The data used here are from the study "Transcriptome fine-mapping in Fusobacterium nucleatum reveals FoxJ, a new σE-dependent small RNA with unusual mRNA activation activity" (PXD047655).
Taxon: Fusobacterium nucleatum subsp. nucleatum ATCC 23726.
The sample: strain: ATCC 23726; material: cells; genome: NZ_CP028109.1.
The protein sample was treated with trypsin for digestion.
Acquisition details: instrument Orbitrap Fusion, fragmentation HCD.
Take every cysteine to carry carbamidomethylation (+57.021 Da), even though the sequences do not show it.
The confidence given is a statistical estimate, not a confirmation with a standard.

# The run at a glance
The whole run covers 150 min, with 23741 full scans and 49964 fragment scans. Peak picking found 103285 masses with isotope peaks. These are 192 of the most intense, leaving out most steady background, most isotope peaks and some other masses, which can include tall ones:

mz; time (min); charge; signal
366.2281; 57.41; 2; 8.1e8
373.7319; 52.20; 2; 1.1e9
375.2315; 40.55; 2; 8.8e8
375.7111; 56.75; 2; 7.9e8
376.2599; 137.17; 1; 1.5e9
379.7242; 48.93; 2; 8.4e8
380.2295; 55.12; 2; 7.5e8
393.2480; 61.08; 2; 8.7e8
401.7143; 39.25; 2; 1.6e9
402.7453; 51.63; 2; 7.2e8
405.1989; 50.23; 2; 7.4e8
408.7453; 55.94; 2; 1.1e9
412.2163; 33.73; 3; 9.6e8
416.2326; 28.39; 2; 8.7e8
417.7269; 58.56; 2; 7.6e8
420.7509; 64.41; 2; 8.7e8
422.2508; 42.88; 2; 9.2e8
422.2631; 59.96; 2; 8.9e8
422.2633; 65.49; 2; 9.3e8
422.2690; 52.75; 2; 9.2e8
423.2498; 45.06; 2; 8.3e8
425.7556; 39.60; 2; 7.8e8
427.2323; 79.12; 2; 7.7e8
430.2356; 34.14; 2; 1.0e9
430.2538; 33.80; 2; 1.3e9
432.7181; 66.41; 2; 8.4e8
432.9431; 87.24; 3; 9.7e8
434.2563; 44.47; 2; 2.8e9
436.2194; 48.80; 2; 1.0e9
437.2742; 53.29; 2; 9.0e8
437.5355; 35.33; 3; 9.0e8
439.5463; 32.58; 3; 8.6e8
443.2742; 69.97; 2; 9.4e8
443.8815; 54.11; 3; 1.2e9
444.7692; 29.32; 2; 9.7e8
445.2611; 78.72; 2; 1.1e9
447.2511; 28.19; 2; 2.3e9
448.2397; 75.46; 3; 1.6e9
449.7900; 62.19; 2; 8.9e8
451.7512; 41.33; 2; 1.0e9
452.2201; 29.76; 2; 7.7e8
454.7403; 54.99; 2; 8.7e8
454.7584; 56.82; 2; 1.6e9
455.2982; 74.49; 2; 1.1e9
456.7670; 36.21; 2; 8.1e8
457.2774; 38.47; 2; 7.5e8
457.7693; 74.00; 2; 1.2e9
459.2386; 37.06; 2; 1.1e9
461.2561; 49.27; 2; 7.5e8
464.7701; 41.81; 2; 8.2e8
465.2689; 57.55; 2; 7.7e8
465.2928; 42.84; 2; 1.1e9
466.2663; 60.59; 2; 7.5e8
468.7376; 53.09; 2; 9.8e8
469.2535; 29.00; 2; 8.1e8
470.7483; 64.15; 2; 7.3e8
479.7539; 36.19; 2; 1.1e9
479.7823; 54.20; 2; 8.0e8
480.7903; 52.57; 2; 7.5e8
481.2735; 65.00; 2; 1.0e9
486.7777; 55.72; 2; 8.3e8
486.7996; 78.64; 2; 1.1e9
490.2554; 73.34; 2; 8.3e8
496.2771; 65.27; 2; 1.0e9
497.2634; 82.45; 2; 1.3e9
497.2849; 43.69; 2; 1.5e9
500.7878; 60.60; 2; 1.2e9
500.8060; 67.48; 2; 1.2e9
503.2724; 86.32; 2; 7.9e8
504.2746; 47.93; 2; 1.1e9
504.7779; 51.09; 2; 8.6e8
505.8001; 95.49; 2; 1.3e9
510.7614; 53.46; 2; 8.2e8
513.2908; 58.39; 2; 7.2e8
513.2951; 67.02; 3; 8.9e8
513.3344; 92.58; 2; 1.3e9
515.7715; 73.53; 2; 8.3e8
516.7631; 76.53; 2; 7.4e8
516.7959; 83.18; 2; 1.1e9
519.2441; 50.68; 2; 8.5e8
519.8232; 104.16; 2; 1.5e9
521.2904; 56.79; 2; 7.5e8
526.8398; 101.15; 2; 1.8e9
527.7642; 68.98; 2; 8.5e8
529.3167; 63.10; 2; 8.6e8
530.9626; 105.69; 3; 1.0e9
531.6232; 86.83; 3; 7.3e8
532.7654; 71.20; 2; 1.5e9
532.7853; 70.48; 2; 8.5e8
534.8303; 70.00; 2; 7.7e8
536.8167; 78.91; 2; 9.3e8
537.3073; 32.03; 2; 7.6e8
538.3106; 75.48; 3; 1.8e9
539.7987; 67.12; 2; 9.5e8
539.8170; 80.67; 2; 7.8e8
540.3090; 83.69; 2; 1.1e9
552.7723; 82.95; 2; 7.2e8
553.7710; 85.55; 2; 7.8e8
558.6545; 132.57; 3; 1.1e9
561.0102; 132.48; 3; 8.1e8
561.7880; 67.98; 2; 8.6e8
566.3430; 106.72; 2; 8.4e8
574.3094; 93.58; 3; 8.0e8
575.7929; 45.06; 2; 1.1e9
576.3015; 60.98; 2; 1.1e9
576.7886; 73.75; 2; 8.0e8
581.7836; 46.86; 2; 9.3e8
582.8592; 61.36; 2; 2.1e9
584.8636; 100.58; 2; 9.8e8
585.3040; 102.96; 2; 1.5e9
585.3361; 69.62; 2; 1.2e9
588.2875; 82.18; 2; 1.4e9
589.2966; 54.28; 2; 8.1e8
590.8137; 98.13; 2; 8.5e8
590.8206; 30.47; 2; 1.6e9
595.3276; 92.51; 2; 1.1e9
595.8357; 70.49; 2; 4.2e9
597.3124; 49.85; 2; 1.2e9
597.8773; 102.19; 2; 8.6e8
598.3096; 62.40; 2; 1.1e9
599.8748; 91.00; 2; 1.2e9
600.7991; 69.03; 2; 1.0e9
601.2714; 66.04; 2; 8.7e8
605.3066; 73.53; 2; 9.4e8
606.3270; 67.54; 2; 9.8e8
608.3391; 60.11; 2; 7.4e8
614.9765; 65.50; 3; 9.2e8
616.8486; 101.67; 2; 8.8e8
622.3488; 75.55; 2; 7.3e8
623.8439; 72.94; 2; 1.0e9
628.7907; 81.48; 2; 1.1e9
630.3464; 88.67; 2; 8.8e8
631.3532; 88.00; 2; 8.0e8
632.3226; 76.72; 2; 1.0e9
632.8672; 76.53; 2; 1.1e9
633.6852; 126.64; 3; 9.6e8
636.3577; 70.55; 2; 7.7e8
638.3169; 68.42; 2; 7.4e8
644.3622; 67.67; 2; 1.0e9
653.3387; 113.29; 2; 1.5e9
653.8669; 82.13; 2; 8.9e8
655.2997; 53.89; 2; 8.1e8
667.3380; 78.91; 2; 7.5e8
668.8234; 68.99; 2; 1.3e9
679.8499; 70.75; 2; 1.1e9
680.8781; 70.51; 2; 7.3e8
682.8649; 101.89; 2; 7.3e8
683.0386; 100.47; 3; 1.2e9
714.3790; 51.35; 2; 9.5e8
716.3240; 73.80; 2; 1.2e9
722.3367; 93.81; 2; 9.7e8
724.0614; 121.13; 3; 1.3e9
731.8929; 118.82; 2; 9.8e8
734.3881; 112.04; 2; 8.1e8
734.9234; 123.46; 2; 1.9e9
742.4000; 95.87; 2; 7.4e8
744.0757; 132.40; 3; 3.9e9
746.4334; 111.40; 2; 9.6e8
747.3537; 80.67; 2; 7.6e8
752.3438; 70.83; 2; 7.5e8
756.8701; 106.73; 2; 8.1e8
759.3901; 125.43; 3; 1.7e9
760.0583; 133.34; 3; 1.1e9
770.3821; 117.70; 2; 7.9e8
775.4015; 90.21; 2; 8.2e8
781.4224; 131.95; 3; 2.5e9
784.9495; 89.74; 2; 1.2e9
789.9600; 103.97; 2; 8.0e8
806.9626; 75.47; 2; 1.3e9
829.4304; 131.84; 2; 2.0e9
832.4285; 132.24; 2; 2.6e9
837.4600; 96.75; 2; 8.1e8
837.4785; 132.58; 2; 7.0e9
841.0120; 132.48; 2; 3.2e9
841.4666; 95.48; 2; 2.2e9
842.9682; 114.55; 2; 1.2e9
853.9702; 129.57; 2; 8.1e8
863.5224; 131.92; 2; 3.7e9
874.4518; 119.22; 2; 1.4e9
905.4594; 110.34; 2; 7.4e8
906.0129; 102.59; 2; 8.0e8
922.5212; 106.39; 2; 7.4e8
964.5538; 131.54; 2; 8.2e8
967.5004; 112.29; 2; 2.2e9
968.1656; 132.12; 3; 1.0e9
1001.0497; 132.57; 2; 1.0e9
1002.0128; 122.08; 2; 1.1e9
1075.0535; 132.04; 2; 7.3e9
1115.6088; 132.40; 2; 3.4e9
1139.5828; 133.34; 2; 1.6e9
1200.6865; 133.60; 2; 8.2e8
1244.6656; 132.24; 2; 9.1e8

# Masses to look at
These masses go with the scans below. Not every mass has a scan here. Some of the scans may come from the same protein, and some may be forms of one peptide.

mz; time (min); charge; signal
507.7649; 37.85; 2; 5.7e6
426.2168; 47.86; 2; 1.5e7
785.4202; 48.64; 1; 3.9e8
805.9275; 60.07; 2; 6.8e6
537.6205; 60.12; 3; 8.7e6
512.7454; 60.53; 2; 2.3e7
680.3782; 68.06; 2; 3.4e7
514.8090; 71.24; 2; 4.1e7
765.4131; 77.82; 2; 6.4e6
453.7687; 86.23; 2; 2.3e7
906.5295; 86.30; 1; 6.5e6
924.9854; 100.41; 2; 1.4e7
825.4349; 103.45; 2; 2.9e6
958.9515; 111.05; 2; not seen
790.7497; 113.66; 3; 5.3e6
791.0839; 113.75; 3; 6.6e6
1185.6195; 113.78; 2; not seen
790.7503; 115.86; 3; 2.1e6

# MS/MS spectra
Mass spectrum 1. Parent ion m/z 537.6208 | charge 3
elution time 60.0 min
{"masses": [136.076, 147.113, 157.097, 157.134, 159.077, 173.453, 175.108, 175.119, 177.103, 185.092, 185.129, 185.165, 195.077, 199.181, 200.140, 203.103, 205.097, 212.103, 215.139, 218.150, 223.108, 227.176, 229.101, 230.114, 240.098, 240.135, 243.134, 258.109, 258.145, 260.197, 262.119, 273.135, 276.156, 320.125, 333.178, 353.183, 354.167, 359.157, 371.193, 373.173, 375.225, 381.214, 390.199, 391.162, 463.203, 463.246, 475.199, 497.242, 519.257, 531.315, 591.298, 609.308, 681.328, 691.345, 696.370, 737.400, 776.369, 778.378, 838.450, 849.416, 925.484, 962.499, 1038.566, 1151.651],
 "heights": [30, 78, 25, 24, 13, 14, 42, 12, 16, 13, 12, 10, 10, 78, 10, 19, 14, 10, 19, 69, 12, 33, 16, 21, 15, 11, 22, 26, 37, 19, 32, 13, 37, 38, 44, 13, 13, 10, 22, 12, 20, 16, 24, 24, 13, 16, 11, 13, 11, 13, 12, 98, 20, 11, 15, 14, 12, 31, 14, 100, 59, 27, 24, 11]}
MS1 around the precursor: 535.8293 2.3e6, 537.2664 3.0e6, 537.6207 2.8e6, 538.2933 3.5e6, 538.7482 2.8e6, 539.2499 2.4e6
Ions assigned: 147.113 -> y1 +K | 218.150 -> y2 +A | 381.214 -> y3 +Y | 609.308 -> y5 +PM | 737.400 -> y6 +K | 838.450 -> y7 +T | 925.484 -> y8 +S | 463.246 -> y8++ | 1038.566 -> y9 +I | 1151.651 -> y10 +L | 203.103 -> b2 +TT | 200.140 -> y2-H2O | 696.370 -> y12-NH3++ | 185.092 -> b2-H2O | 175.108 -> a2 | 353.183 -> internal QEL-H2O | 359.157 -> internal TQE | 371.193 -> internal QEL | 463.203 -> internal PMYA | 136.076 -> imm Y
Proposed peptide: TTQELISTKPMYAK - 99%
From: Organic solvent tolerance-like N-terminal domain-containing protein (HMPREF0397_0632, D5RBP7)

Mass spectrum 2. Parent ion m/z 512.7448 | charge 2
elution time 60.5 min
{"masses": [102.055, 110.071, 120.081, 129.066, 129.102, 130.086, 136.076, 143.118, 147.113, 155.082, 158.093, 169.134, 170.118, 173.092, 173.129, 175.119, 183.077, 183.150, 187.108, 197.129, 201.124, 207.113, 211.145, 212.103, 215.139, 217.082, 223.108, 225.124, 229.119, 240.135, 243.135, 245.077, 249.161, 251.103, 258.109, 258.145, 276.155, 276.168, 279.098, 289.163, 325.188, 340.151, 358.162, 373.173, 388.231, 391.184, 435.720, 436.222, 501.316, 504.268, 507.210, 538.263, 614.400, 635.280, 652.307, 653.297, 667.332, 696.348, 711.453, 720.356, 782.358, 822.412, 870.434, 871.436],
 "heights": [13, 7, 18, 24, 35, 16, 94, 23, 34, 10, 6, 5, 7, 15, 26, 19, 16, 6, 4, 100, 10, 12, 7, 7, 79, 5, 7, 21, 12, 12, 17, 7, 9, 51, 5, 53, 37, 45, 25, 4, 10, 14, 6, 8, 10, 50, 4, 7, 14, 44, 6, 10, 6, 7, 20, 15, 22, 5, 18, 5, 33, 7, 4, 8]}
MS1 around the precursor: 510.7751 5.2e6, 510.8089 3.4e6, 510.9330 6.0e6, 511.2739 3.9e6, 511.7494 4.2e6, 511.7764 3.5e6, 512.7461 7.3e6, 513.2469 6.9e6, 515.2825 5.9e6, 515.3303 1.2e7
Ions assigned: 147.113 -> y1 +K | 276.155 -> y2 +E | 391.184 -> y3 +D | 504.268 -> y4 +L | 667.332 -> y5 +Y | 782.358 -> y6 +D | 243.135 -> b2 +EI | 358.162 -> b3 +D | 129.102 -> y1-H2O | 130.086 -> y1-NH3 | 258.145 -> y2-H2O | 373.173 -> y3-H2O | 225.124 -> b2-H2O | 340.151 -> b3-H2O | 102.055 -> a1 | 215.139 -> a2 | 201.124 -> internal ID-CO | 217.082 -> internal DE-CO | 229.119 -> internal ID | 245.077 -> internal DE | 251.103 -> internal DY-CO | 279.098 -> internal DY | 507.210 -> internal DYLD | 136.076 -> imm Y
Proposed peptide: EIDYLDEK - 50% or EIDYIDEK - 50%
From: Organic solvent tolerance-like N-terminal domain-containing protein (HMPREF0397_0632, D5RBP7)

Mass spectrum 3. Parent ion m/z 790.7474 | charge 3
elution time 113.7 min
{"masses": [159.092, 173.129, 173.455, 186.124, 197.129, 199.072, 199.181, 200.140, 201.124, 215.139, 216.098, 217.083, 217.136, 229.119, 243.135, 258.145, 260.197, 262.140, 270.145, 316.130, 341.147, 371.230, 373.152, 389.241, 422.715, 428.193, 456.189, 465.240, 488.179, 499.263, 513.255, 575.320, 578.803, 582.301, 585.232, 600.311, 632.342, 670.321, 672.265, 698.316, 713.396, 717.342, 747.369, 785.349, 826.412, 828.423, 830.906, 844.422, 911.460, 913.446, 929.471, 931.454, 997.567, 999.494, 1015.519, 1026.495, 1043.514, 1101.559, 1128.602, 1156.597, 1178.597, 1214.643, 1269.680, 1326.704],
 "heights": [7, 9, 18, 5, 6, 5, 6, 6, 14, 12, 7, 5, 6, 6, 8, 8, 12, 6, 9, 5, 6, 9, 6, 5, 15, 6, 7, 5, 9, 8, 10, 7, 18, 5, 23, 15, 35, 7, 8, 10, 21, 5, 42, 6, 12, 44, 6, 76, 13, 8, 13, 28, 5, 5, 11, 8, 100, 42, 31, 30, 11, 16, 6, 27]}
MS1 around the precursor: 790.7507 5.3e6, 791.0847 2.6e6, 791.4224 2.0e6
Ions assigned: 260.197 -> y2 +IK | 389.241 -> y3 +E | 575.320 -> y4 +W | 632.342 -> y5 +G | 747.369 -> y6 +N(deam) | 844.422 -> y7 +P | 422.715 -> y7++ | 931.454 -> y8 +S | 1101.559 -> y10 +GI | 1214.643 -> y11 +L | 499.263 -> b4 | 600.311 -> b5 +T | 713.396 -> b6 +L | 828.423 -> b7 +D | 929.471 -> b8 +T | 465.240 -> b8++ | 1043.514 -> b9 +N | 1156.597 -> b10 +I | 578.803 -> b10++ | 1269.680 -> b11 +L | 1326.704 -> b12 +G | 371.230 -> y3-H2O | 826.412 -> y7-H2O | 913.446 -> y8-H2O | 582.301 -> b5-H2O | 911.460 -> b8-H2O | 1026.495 -> b9-NH3 | 513.255 -> b9-H2O++ | 1015.519 -> a9 | 1128.602 -> a10 | 173.129 -> internal IS-CO | 197.129 -> internal LT-H2O | 199.072 -> internal DT-H2O | 201.124 -> internal IS | 215.139 -> internal LT | 216.098 -> internal TN | 217.083 -> internal DT | 229.119 -> internal LD | 243.135 -> internal EI | 258.145 -> internal GIS | 316.130 -> internal WE | 373.152 -> internal GWE | 456.189 -> internal PN(deam)GW | 488.179 -> internal N(deam)GWE | 585.232 -> internal PN(deam)GWE | 698.316 -> internal PN(deam)GWEI | 159.092 -> imm W
Proposed peptide: DRNLTLDTNILGISPN(deam)GWEIK - 99%
From: Organic solvent tolerance-like N-terminal domain-containing protein (HMPREF0397_0632, D5RBP7)

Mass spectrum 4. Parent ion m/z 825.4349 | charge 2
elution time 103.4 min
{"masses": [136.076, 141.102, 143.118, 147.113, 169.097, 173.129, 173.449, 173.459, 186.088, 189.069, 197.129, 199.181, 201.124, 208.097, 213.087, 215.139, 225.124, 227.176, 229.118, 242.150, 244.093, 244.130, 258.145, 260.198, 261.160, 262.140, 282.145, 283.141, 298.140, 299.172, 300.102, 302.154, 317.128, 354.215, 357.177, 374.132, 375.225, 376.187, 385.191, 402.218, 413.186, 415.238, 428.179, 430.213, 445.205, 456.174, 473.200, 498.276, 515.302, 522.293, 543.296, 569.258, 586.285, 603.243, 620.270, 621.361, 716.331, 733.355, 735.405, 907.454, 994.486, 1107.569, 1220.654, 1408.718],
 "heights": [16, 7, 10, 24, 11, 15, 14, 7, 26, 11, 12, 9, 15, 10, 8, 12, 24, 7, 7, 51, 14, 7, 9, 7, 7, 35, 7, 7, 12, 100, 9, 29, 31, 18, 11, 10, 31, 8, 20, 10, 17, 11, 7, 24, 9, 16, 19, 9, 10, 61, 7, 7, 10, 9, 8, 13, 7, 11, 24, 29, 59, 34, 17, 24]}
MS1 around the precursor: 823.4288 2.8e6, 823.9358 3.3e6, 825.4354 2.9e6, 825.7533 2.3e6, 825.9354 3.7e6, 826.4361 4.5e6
Ions assigned: 147.113 -> y1 +K | 262.140 -> y2 +D | 375.225 -> y3 +L | 522.293 -> y4 +F | 621.361 -> y5 +V | 735.405 -> y6 +N | 907.454 -> y8 +GD | 994.486 -> y9 +S | 1107.569 -> y10 +L | 1220.654 -> y11 +L | 1408.718 -> y13 +GM | 242.150 -> b2 +IQ | 299.172 -> b3 +G | 430.213 -> b4 +M | 543.296 -> b5 +L | 244.130 -> y2-H2O | 225.124 -> b2-NH3 | 282.145 -> b3-NH3 | 413.186 -> b4-NH3 | 402.218 -> a4 | 515.302 -> a5 | 173.129 -> internal LS-CO | 186.088 -> internal QG | 189.069 -> internal GM | 199.181 -> internal LL-CO | 201.124 -> internal LS | 227.176 -> internal LL | 229.118 -> internal LD | 258.145 -> internal LSG | 261.160 -> internal FL | 302.154 -> internal GML | 317.128 -> internal QGM | 374.132 -> internal SGDN | 376.187 -> internal FLD | 415.238 -> internal GMLL
Proposed peptide: IQGMLLSGDNVFLDK - 50% or IQGMILSGDNVFLDK - 50%
From: Organic solvent tolerance-like N-terminal domain-containing protein (HMPREF0397_0632, D5RBP7)

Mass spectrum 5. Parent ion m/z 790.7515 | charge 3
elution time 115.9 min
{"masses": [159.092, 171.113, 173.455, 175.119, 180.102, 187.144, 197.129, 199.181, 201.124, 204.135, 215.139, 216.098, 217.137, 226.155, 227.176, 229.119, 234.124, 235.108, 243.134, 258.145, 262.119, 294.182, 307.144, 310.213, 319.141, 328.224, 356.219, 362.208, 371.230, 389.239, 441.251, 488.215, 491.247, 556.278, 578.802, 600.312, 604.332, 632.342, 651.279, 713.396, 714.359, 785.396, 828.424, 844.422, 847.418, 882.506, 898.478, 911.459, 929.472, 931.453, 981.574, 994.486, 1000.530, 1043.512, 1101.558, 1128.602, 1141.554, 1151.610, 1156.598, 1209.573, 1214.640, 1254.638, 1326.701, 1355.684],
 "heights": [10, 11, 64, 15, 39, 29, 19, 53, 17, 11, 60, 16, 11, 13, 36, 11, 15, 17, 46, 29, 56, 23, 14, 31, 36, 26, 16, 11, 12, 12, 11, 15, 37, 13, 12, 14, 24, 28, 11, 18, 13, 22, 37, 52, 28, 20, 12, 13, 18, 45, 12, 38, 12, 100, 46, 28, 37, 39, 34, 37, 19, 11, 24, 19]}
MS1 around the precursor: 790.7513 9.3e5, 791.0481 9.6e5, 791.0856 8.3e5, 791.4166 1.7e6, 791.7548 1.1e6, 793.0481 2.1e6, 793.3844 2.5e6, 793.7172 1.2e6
The same precursor as scan 3, but 2 min later. Shared peaks include that scan's b10++, b12, y3, y5, y7, y8, y10 and y11.
Ions assigned: 389.239 -> y3 +EIK | 632.342 -> y5 +GW | 844.422 -> y7 +PN(deam) | 931.453 -> y8 +S | 1101.558 -> y10 +GI | 1214.640 -> y11 +L | 600.312 -> b5 | 713.396 -> b6 +L | 828.424 -> b7 +D | 929.472 -> b8 +T | 1043.512 -> b9 +N | 1156.598 -> b10 +I | 578.802 -> b10++ | 1326.701 -> b12 +LG | 371.230 -> y3-H2O | 911.459 -> b8-H2O | 1128.602 -> a10 | 258.145 -> internal GIS | 310.213 -> internal LTL-H2O | 328.224 -> internal LTL | 159.092 -> imm W
Proposed peptide: DRNLTLDTNILGISPN(deam)GWEIK - 95%
From: Organic solvent tolerance-like N-terminal domain-containing protein (HMPREF0397_0632, D5RBP7)

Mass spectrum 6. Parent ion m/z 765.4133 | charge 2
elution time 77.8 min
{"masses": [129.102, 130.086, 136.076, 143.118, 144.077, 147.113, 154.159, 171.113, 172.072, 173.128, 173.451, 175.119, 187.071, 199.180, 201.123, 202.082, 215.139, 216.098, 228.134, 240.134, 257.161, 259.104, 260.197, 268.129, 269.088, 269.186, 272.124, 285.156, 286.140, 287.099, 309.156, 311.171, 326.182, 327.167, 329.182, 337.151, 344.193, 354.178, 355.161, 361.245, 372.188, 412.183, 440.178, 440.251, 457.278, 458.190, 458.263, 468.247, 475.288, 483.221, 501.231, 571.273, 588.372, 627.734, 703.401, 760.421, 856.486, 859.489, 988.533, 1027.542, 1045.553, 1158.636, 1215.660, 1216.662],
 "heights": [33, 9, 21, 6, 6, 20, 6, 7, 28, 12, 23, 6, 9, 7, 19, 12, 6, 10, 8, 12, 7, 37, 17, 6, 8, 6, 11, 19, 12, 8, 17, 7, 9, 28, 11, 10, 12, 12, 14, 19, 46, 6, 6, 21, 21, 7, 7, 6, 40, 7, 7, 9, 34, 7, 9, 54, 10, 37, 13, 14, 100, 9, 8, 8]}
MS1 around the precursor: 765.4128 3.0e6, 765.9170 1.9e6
Ions assigned: 147.113 -> y1 +K | 260.197 -> y2 +L | 361.245 -> y3 +T | 475.288 -> y4 +N | 588.372 -> y5 +I | 703.401 -> y6 +D | 760.421 -> y7 +G | 859.489 -> y8 +V | 988.533 -> y9 +E | 1045.553 -> y10 +G | 1158.636 -> y11 +I | 1215.660 -> y12 +G | 201.123 -> b2 +LS | 372.188 -> b4 +NG | 129.102 -> y1-H2O | 130.086 -> y1-NH3 | 457.278 -> y4-H2O | 458.263 -> y4-NH3 | 1027.542 -> y10-H2O | 354.178 -> b4-H2O | 355.161 -> b4-NH3 | 468.247 -> b5-NH3 | 173.128 -> a2 | 344.193 -> a4 | 143.118 -> internal GI-CO | 144.077 -> internal NG-CO | 171.113 -> internal GI | 172.072 -> internal NG | 187.071 -> internal GE | 202.082 -> internal SN | 215.139 -> internal TL | 216.098 -> internal NT | 228.134 -> internal IN | 259.104 -> internal SNG | 268.129 -> internal GEV-H2O | 272.124 -> internal VGD | 285.156 -> internal NGI | 286.140 -> internal GEV | 311.171 -> internal INT-H2O | 329.182 -> internal INT | 1216.662 -> y12 13C
Proposed peptide: LSNGIGEVGDINTLK - 99%
From: Organic solvent tolerance-like N-terminal domain-containing protein (HMPREF0397_0632, D5RBP7)

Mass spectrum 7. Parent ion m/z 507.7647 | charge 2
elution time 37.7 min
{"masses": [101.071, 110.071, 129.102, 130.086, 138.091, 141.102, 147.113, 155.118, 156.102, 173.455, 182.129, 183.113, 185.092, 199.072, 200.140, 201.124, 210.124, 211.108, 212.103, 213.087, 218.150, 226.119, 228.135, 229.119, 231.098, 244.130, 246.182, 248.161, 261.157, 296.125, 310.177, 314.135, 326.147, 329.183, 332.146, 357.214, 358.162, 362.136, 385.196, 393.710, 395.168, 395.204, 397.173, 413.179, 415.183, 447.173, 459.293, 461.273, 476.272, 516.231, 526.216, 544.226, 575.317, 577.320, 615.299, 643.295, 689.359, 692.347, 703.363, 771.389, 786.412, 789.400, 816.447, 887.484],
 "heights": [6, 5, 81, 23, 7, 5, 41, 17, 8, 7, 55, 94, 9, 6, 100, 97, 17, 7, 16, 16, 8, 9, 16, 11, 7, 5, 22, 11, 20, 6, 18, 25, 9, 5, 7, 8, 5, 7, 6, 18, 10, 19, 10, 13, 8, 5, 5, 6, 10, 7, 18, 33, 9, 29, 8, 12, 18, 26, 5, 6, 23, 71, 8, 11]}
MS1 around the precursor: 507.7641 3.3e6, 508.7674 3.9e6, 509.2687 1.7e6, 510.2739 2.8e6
Ions assigned: 147.113 -> y1 +K | 261.157 -> y2 +N | 461.273 -> y4 +SI | 575.317 -> y5 +N | 689.359 -> y6 +N | 786.412 -> y7 +P | 393.710 -> y7++ | 229.119 -> b2 +DI | 129.102 -> y1-H2O | 130.086 -> y1-NH3 | 244.130 -> y2-NH3 | 357.214 -> y3-NH3 | 385.196 -> y7-NH3++ | 211.108 -> b2-H2O | 201.124 -> a2 | 326.147 -> internal PNN | 413.179 -> internal PNNS
Proposed peptide: DIPNNSINK - 99%
From: Organic solvent tolerance-like N-terminal domain-containing protein (HMPREF0397_0632, D5RBP7)
Probable second peptide in the scan: KALEDLQAK, 2+, precursor 508.29. Ions: 200.140 -> b2 | 218.150 -> y2 | 459.293 -> y4 | 703.363 -> y6 | 816.447 -> y7 | 887.484 -> y8

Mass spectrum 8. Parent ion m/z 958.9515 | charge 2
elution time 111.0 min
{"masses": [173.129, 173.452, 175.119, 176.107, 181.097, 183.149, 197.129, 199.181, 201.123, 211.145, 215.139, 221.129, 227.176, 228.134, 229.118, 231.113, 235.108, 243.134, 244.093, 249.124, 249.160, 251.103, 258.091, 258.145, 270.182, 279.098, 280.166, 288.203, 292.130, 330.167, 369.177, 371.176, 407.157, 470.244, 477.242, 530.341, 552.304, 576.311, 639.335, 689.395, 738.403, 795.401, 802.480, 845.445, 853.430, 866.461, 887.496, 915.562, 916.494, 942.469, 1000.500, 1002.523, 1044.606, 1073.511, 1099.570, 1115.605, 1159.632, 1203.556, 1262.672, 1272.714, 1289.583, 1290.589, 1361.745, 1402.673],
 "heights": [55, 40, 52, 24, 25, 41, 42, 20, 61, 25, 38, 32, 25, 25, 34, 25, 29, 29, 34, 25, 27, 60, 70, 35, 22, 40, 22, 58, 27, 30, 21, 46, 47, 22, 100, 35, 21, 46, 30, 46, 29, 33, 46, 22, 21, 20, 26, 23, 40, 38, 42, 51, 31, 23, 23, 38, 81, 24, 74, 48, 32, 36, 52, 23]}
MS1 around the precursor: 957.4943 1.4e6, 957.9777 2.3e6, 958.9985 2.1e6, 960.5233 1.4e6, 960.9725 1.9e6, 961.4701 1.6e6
Ions assigned: 552.304 -> y4 | 639.335 -> y5 +S | 738.403 -> y6 +V | 853.430 -> y7 +D | 1000.500 -> y8 +F | 1099.570 -> y9 +V | 249.124 -> b2 +FT | 258.145 -> y2-H2O | 231.113 -> b2-H2O | 221.129 -> a2
Proposed peptide: FTYQDYVFDVSYIEK - 90%
From: Organic solvent tolerance-like N-terminal domain-containing protein (HMPREF0397_0632, D5RBP7)

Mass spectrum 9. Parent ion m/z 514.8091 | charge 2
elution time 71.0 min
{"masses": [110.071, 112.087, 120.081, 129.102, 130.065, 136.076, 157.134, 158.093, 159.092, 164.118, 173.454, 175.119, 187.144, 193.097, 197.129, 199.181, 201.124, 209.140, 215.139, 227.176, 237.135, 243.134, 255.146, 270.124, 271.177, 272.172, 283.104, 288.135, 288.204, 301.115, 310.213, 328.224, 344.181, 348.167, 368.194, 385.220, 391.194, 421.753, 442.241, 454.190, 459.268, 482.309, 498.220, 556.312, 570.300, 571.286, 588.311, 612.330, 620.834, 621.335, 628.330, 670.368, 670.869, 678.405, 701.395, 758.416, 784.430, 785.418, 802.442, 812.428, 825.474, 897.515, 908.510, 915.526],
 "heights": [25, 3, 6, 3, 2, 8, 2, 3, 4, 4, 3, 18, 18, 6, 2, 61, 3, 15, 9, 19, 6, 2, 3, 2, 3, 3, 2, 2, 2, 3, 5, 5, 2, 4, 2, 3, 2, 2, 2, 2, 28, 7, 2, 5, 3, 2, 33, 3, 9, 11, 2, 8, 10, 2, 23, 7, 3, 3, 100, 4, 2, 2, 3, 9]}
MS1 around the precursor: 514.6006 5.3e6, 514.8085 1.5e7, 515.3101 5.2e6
Ions assigned: 175.119 -> y1 +R | 288.204 -> y2 +I | 459.268 -> y4 +GN | 588.311 -> y5 +E | 701.395 -> y6 +L | 802.442 -> y7 +T | 915.526 -> y8 +I | 227.176 -> b2 +II | 328.224 -> b3 +T | 158.093 -> y1-NH3 | 271.177 -> y2-NH3 | 385.220 -> y3-NH3 | 442.241 -> y4-NH3 | 570.300 -> y5-H2O | 571.286 -> y5-NH3 | 784.430 -> y7-H2O | 785.418 -> y7-NH3 | 897.515 -> y8-H2O | 310.213 -> b3-H2O | 199.181 -> a2 | 187.144 -> internal IT-CO | 197.129 -> internal IT-H2O | 215.139 -> internal IT | 243.134 -> internal LE | 283.104 -> internal EGN-H2O | 301.115 -> internal EGN | 344.181 -> internal TLE | 112.087 -> imm R-NH3
Proposed peptide: IITLEGNIR - 99%
From: Organic solvent tolerance-like N-terminal domain-containing protein (HMPREF0397_0632, D5RBP7)

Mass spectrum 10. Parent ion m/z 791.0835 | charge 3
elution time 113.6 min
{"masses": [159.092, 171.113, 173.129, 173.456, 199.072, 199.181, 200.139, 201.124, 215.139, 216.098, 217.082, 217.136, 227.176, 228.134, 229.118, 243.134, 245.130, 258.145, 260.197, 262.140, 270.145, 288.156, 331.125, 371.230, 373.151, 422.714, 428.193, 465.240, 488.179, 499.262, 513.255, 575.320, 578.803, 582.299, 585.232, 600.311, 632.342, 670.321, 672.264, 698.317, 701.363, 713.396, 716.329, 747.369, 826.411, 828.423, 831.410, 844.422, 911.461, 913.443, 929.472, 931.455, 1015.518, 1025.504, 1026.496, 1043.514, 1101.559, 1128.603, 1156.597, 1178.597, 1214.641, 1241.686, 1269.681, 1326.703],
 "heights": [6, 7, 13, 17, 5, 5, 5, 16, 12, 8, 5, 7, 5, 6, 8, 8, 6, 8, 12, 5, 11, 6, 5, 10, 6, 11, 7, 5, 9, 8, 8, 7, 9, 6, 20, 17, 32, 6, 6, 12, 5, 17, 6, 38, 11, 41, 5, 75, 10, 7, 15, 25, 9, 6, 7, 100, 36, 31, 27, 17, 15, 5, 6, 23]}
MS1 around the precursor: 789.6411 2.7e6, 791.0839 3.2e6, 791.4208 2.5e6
Ions assigned: 260.197 -> y2 +IK | 575.320 -> y4 +WE | 632.342 -> y5 +G | 747.369 -> y6 +N(deam) | 844.422 -> y7 +P | 422.714 -> y7++ | 931.455 -> y8 +S | 1101.559 -> y10 +GI | 1214.641 -> y11 +L | 499.262 -> b4 | 600.311 -> b5 +T | 713.396 -> b6 +L | 828.423 -> b7 +D | 929.472 -> b8 +T | 465.240 -> b8++ | 1043.514 -> b9 +N | 1156.597 -> b10 +I | 578.803 -> b10++ | 1269.681 -> b11 +L | 1326.703 -> b12 +G | 371.230 -> y3-H2O | 826.411 -> y7-H2O | 913.443 -> y8-H2O | 582.299 -> b5-H2O | 911.461 -> b8-H2O | 1025.504 -> b9-H2O | 1026.496 -> b9-NH3 | 513.255 -> b9-H2O++ | 1015.518 -> a9 | 1128.603 -> a10 | 1241.686 -> a11 | 171.113 -> internal LG | 173.129 -> internal IS-CO | 199.072 -> internal DT-H2O | 199.181 -> internal IL-CO | 200.139 -> internal NL-CO | 201.124 -> internal IS | 215.139 -> internal LT | 216.098 -> internal TN | 217.082 -> internal DT | 227.176 -> internal IL | 228.134 -> internal NL | 229.118 -> internal LD | 243.134 -> internal EI | 258.145 -> internal GIS | 331.125 -> internal DTN | 373.151 -> internal GWE | 488.179 -> internal N(deam)GWE | 585.232 -> internal PN(deam)GWE | 698.317 -> internal PN(deam)GWEI | 159.092 -> imm W
Proposed peptide: DRNLTLDTNILGISPN(deam)GWEIK at M+1 - 90%
From: Organic solvent tolerance-like N-terminal domain-containing protein (HMPREF0397_0632, D5RBP7)

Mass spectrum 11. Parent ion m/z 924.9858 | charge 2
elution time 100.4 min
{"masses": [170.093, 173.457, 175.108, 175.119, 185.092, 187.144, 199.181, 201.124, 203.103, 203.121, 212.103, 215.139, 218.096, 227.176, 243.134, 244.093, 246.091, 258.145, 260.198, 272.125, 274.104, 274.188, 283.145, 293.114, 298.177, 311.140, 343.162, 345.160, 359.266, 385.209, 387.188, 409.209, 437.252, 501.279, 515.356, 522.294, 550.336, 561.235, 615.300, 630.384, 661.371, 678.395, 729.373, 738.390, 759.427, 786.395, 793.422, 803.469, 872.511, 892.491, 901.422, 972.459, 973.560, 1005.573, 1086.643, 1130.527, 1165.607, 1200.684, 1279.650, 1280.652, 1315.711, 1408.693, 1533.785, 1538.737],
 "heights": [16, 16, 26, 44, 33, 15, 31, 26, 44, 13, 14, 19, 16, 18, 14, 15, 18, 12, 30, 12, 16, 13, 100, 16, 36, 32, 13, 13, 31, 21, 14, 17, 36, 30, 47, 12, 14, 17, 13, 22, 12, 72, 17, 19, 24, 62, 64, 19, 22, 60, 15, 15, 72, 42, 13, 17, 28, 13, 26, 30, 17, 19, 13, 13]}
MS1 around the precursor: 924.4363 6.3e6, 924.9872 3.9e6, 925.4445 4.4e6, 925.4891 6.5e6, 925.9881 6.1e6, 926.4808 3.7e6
Ions assigned: 260.198 -> y2 +IK | 359.266 -> y3 +V | 515.356 -> y5 +GV | 630.384 -> y6 +D | 759.427 -> y7 +E | 872.511 -> y8 +L | 973.560 -> y9 +T | 1086.643 -> y10 +I | 1200.684 -> y11 +N | 1315.711 -> y12 +D | 1533.785 -> y14 +SM | 203.103 -> b2 +TT | 185.092 -> b2-H2O | 298.177 -> b3-H2O | 385.209 -> b4-H2O | 175.108 -> a2 | 272.125 -> internal DGV | 343.162 -> internal DNI
Proposed peptide: TTISMDNITLEDGVVIK - 99%
From: Organic solvent tolerance-like N-terminal domain-containing protein (HMPREF0397_0632, D5RBP7)
Probable second peptide in the scan: FYEENCLVDQIYVR, 2+, precursor 924.43. Ions: 175.119 -> y1 | 274.188 -> y2 | 311.140 -> b2 | 437.252 -> y3 | 550.336 -> y4 | 678.395 -> y5 | 793.422 -> y6 | 892.491 -> y7 | 1005.573 -> y8 | 1165.607 -> y9 | 1279.650 -> y10 | 1408.693 -> y11

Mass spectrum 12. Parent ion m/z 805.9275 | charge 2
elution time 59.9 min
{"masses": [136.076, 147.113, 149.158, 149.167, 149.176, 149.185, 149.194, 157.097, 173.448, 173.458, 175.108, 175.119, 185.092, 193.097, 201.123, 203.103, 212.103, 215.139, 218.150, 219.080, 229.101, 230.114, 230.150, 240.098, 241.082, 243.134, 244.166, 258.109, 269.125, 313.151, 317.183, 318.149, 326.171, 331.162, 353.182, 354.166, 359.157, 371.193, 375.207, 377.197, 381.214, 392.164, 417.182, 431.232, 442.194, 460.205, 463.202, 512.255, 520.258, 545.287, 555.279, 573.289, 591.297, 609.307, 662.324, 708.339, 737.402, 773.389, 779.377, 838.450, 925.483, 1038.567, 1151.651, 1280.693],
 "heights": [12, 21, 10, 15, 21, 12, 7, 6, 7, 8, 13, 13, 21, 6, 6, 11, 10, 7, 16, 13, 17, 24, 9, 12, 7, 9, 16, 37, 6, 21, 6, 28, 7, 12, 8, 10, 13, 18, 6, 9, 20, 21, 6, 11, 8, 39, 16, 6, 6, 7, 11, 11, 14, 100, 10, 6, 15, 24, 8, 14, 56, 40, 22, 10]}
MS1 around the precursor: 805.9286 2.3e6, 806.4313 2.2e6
The same neutral mass as scan 1, in a different charge state and at about the same time. The peaks in common include that scan's y2, y3, y5, y6, y7, y8, y9 and y10.
Ions assigned: 147.113 -> y1 +K | 218.150 -> y2 +A | 381.214 -> y3 +Y | 512.255 -> y4 +M | 609.307 -> y5 +P | 737.402 -> y6 +K | 838.450 -> y7 +T | 925.483 -> y8 +S | 1038.567 -> y9 +I | 1151.651 -> y10 +L | 1280.693 -> y11 +E | 203.103 -> b2 +TT | 331.162 -> b3 +Q | 460.205 -> b4 +E | 573.289 -> b5 +L | 201.123 -> y2-NH3 | 185.092 -> b2-H2O | 313.151 -> b3-H2O | 442.194 -> b4-H2O | 555.279 -> b5-H2O | 175.108 -> a2 | 212.103 -> internal TQ-H2O | 215.139 -> internal EL-CO | 229.101 -> internal PM | 230.114 -> internal TQ | 230.150 -> internal TK | 240.098 -> internal QE-H2O | 243.134 -> internal EL | 258.109 -> internal QE | 317.183 -> internal STK | 353.182 -> internal QEL-H2O | 359.157 -> internal TQE | 371.193 -> internal QEL | 392.164 -> internal PMY | 463.202 -> internal PMYA | 520.258 -> internal KPMY | 136.076 -> imm Y
Proposed peptide: TTQELISTKPMYAK - 99%
From: Organic solvent tolerance-like N-terminal domain-containing protein (HMPREF0397_0632, D5RBP7)

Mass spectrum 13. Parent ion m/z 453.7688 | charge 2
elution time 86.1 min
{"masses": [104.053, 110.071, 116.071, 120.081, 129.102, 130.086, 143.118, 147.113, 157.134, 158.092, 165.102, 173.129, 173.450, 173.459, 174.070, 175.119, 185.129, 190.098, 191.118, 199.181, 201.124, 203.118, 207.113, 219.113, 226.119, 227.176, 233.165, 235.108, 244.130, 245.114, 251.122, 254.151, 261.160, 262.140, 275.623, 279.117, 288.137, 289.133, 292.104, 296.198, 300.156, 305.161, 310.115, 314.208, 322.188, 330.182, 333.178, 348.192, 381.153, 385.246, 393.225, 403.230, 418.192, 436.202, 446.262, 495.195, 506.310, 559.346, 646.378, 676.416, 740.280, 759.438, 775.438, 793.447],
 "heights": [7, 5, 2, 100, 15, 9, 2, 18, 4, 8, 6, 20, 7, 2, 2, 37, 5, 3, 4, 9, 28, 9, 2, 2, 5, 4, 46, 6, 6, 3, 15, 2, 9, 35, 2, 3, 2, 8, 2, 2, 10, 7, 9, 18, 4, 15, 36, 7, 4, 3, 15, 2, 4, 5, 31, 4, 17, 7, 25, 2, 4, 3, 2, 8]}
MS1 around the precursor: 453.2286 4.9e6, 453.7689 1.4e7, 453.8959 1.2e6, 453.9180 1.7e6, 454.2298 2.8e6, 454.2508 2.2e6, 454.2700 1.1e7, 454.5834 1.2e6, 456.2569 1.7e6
Ions assigned: 147.113 -> y1 +K | 262.140 -> y2 +D | 333.178 -> y3 +A | 446.262 -> y4 +L | 559.346 -> y5 +I | 646.378 -> y6 +S | 793.447 -> y7 +F | 261.160 -> b2 +LF | 348.192 -> b3 +S | 129.102 -> y1-H2O | 130.086 -> y1-NH3 | 244.130 -> y2-H2O | 245.114 -> y2-NH3 | 775.438 -> y7-H2O | 330.182 -> b3-H2O | 233.165 -> a2 | 157.134 -> internal LA-CO | 173.129 -> internal SI-CO | 185.129 -> internal LA | 199.181 -> internal IL-CO | 201.124 -> internal SI | 207.113 -> internal FS-CO | 227.176 -> internal IL | 235.108 -> internal FS | 296.198 -> internal SIL-H2O | 300.156 -> internal LAD | 314.208 -> internal SIL | 385.246 -> internal SILA | 120.081 -> imm F
Proposed peptide: LFSILADK - 99%
From: Organic solvent tolerance-like N-terminal domain-containing protein (HMPREF0397_0632, D5RBP7)

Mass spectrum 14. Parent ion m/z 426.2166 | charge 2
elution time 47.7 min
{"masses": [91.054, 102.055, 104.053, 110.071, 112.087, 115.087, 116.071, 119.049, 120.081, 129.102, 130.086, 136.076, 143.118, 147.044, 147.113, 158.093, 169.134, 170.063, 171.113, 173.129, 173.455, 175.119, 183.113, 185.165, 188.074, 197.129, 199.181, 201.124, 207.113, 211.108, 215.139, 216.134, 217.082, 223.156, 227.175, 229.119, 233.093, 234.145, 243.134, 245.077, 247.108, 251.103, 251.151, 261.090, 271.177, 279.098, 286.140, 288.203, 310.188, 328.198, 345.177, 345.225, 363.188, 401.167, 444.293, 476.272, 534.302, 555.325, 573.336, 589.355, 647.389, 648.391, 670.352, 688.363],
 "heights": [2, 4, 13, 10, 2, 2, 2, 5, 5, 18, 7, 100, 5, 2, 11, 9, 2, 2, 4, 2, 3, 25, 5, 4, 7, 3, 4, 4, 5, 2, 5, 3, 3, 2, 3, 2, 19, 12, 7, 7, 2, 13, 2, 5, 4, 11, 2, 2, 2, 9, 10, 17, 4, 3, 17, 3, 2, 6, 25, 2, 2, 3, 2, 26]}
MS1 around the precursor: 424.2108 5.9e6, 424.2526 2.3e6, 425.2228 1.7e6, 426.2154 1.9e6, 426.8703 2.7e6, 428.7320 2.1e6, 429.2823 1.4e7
Ions assigned: 175.119 -> y1 +R | 288.203 -> y2 +L | 345.225 -> y3 +G | 444.293 -> y4 +V | 573.336 -> y5 +E | 688.363 -> y6 +D | 279.098 -> b2 +YD | 158.093 -> y1-NH3 | 271.177 -> y2-NH3 | 328.198 -> y3-NH3 | 555.325 -> y5-H2O | 670.352 -> y6-H2O | 261.090 -> b2-H2O | 251.103 -> a2 | 143.118 -> internal GL-CO | 171.113 -> internal GL | 201.124 -> internal EV-CO | 211.108 -> internal EV-H2O | 217.082 -> internal DE-CO | 229.119 -> internal EV | 245.077 -> internal DE | 286.140 -> internal EVG | 401.167 -> internal DEVG | 102.055 -> imm E | 112.087 -> imm R-NH3 | 136.076 -> imm Y
Proposed peptide: YDEVGLR - 99%
From: Organic solvent tolerance-like N-terminal domain-containing protein (HMPREF0397_0632, D5RBP7)

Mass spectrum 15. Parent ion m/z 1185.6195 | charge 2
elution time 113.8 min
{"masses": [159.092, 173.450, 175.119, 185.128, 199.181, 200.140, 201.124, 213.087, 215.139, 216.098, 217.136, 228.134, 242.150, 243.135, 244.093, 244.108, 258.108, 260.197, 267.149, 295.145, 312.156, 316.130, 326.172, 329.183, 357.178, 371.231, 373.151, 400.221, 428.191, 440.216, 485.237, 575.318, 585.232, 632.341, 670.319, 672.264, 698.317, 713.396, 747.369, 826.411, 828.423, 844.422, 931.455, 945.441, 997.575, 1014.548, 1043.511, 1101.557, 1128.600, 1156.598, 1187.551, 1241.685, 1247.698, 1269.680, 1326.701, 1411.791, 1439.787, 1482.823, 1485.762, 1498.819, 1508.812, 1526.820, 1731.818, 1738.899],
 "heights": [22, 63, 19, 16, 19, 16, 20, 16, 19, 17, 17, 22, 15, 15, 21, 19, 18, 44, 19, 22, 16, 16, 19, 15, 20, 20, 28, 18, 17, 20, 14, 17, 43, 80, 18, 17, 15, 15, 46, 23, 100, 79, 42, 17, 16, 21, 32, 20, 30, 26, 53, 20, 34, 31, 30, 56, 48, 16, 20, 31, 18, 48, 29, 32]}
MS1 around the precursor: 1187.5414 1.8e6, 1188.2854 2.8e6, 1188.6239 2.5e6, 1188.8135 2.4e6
The same neutral mass as scan 3, at another charge and at about the same time. Shared peaks include that scan's b12, y2, y4, y5, y6, y7, y8 and y10.
Ions assigned: 260.197 -> y2 +IK | 575.318 -> y4 +WE | 632.341 -> y5 +G | 747.369 -> y6 +N(deam) | 844.422 -> y7 +P | 931.455 -> y8 +S | 1101.557 -> y10 +GI | 713.396 -> b6 | 828.423 -> b7 +D | 1043.511 -> b9 +TN | 1156.598 -> b10 +I | 1269.680 -> b11 +L | 1326.701 -> b12 +G | 1439.787 -> b13 +I | 1526.820 -> b14 +S | 1738.899 -> b16 +PN(deam) | 371.231 -> y3-H2O | 826.411 -> y7-H2O | 1508.812 -> b14-H2O | 1128.600 -> a10 | 1241.685 -> a11 | 1411.791 -> a13 | 1498.819 -> a14 | 200.140 -> internal NL-CO | 201.124 -> internal IS | 213.087 -> internal PN(deam) | 215.139 -> internal LT | 216.098 -> internal TN | 228.134 -> internal NL | 243.135 -> internal EI | 244.108 -> internal GW | 316.130 -> internal WE | 329.183 -> internal NLT | 373.151 -> internal GWE | 585.232 -> internal PN(deam)GWE | 698.317 -> internal PN(deam)GWEI | 159.092 -> imm W
Proposed peptide: DRNLTLDTNILGISPN(deam)GWEIK - 99%
From: Organic solvent tolerance-like N-terminal domain-containing protein (HMPREF0397_0632, D5RBP7)

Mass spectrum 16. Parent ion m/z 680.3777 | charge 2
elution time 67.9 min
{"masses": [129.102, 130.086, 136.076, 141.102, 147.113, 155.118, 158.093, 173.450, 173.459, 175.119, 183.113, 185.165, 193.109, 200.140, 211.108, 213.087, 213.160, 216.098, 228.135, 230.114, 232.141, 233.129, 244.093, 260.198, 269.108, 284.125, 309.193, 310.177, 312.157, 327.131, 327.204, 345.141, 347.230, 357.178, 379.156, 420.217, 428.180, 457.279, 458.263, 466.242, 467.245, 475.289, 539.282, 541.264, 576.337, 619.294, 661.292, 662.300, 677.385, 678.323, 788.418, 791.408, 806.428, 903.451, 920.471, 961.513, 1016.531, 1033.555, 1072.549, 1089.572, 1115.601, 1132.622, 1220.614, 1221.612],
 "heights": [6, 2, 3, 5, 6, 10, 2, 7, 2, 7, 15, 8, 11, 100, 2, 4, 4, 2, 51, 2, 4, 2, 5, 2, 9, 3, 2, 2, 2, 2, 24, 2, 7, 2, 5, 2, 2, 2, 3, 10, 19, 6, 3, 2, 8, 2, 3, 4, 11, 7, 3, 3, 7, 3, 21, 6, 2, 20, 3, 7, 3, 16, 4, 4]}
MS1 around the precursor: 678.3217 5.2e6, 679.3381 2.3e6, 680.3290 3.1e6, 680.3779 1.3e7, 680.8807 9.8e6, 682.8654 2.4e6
Ions assigned: 147.113 -> y1 +K | 260.198 -> y2 +L | 347.230 -> y3 +S | 475.289 -> y4 +Q | 576.337 -> y5 +T | 677.385 -> y6 +T | 806.428 -> y7 +E | 920.471 -> y8 +N | 1033.555 -> y9 +L | 1132.622 -> y10 +V | 228.135 -> b2 +NI | 327.204 -> b3 +V | 129.102 -> y1-H2O | 130.086 -> y1-NH3 | 457.279 -> y4-H2O | 458.263 -> y4-NH3 | 788.418 -> y7-H2O | 903.451 -> y8-NH3 | 1016.531 -> y9-NH3 | 1115.601 -> y10-NH3 | 211.108 -> b2-NH3 | 309.193 -> b3-H2O | 310.177 -> b3-NH3 | 200.140 -> a2 | 185.165 -> internal IV-CO | 213.160 -> internal IV | 216.098 -> internal QS | 230.114 -> internal TQ | 244.093 -> internal NE | 327.131 -> internal NET-H2O | 345.141 -> internal NET | 357.178 -> internal LNE
Proposed peptide: NIVLNETTQSLK - 99%
From: Organic solvent tolerance-like N-terminal domain-containing protein (HMPREF0397_0632, D5RBP7)

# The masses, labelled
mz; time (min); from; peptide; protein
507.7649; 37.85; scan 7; DIPNNSINK; Organic solvent tolerance-like N-terminal domain-containing protein (D5RBP7)
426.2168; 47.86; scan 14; YDEVGLR; Organic solvent tolerance-like N-terminal domain-containing protein (D5RBP7)
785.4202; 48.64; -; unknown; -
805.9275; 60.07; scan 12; TTQELISTKPMYAK; Organic solvent tolerance-like N-terminal domain-containing protein (D5RBP7)
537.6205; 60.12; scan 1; TTQELISTKPMYAK; Organic solvent tolerance-like N-terminal domain-containing protein (D5RBP7)
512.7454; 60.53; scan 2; EIDYLDEK (I or L uncertain); Organic solvent tolerance-like N-terminal domain-containing protein (D5RBP7)
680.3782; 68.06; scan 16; NIVLNETTQSLK; Organic solvent tolerance-like N-terminal domain-containing protein (D5RBP7)
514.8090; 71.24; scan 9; IITLEGNIR; Organic solvent tolerance-like N-terminal domain-containing protein (D5RBP7)
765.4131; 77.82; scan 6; LSNGIGEVGDINTLK; Organic solvent tolerance-like N-terminal domain-containing protein (D5RBP7)
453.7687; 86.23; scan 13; LFSILADK; Organic solvent tolerance-like N-terminal domain-containing protein (D5RBP7)
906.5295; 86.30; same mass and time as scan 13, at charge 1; LFSILADK; Organic solvent tolerance-like N-terminal domain-containing protein (D5RBP7)
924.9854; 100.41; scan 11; TTISMDNITLEDGVVIK; Organic solvent tolerance-like N-terminal domain-containing protein (D5RBP7)
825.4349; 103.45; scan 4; IQGMLLSGDNVFLDK (I or L uncertain); Organic solvent tolerance-like N-terminal domain-containing protein (D5RBP7)
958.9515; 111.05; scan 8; FTYQDYVFDVSYIEK; Organic solvent tolerance-like N-terminal domain-containing protein (D5RBP7)
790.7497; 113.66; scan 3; DRNLTLDTNILGISPN(deam)GWEIK; Organic solvent tolerance-like N-terminal domain-containing protein (D5RBP7)
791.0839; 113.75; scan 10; DRNLTLDTNILGISPN(deam)GWEIK at M+1; Organic solvent tolerance-like N-terminal domain-containing protein (D5RBP7)
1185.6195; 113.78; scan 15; DRNLTLDTNILGISPN(deam)GWEIK; Organic solvent tolerance-like N-terminal domain-containing protein (D5RBP7)
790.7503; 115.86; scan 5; DRNLTLDTNILGISPN(deam)GWEIK; Organic solvent tolerance-like N-terminal domain-containing protein (D5RBP7)

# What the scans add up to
- Scans 1, 2, 3, 4, 5, 6, 7, 8, 9, 10, 11, 12, 13, 14, 15 and 16: 12 peptides of Organic solvent tolerance-like N-terminal domain-containing protein (HMPREF0397_0632, D5RBP7). These scans cover residues 56-63, 74-109, 118-131, 146-162, 165-172, 181-204, 208-216, 247-253, 256-267 and 274-288 of its 901 residues.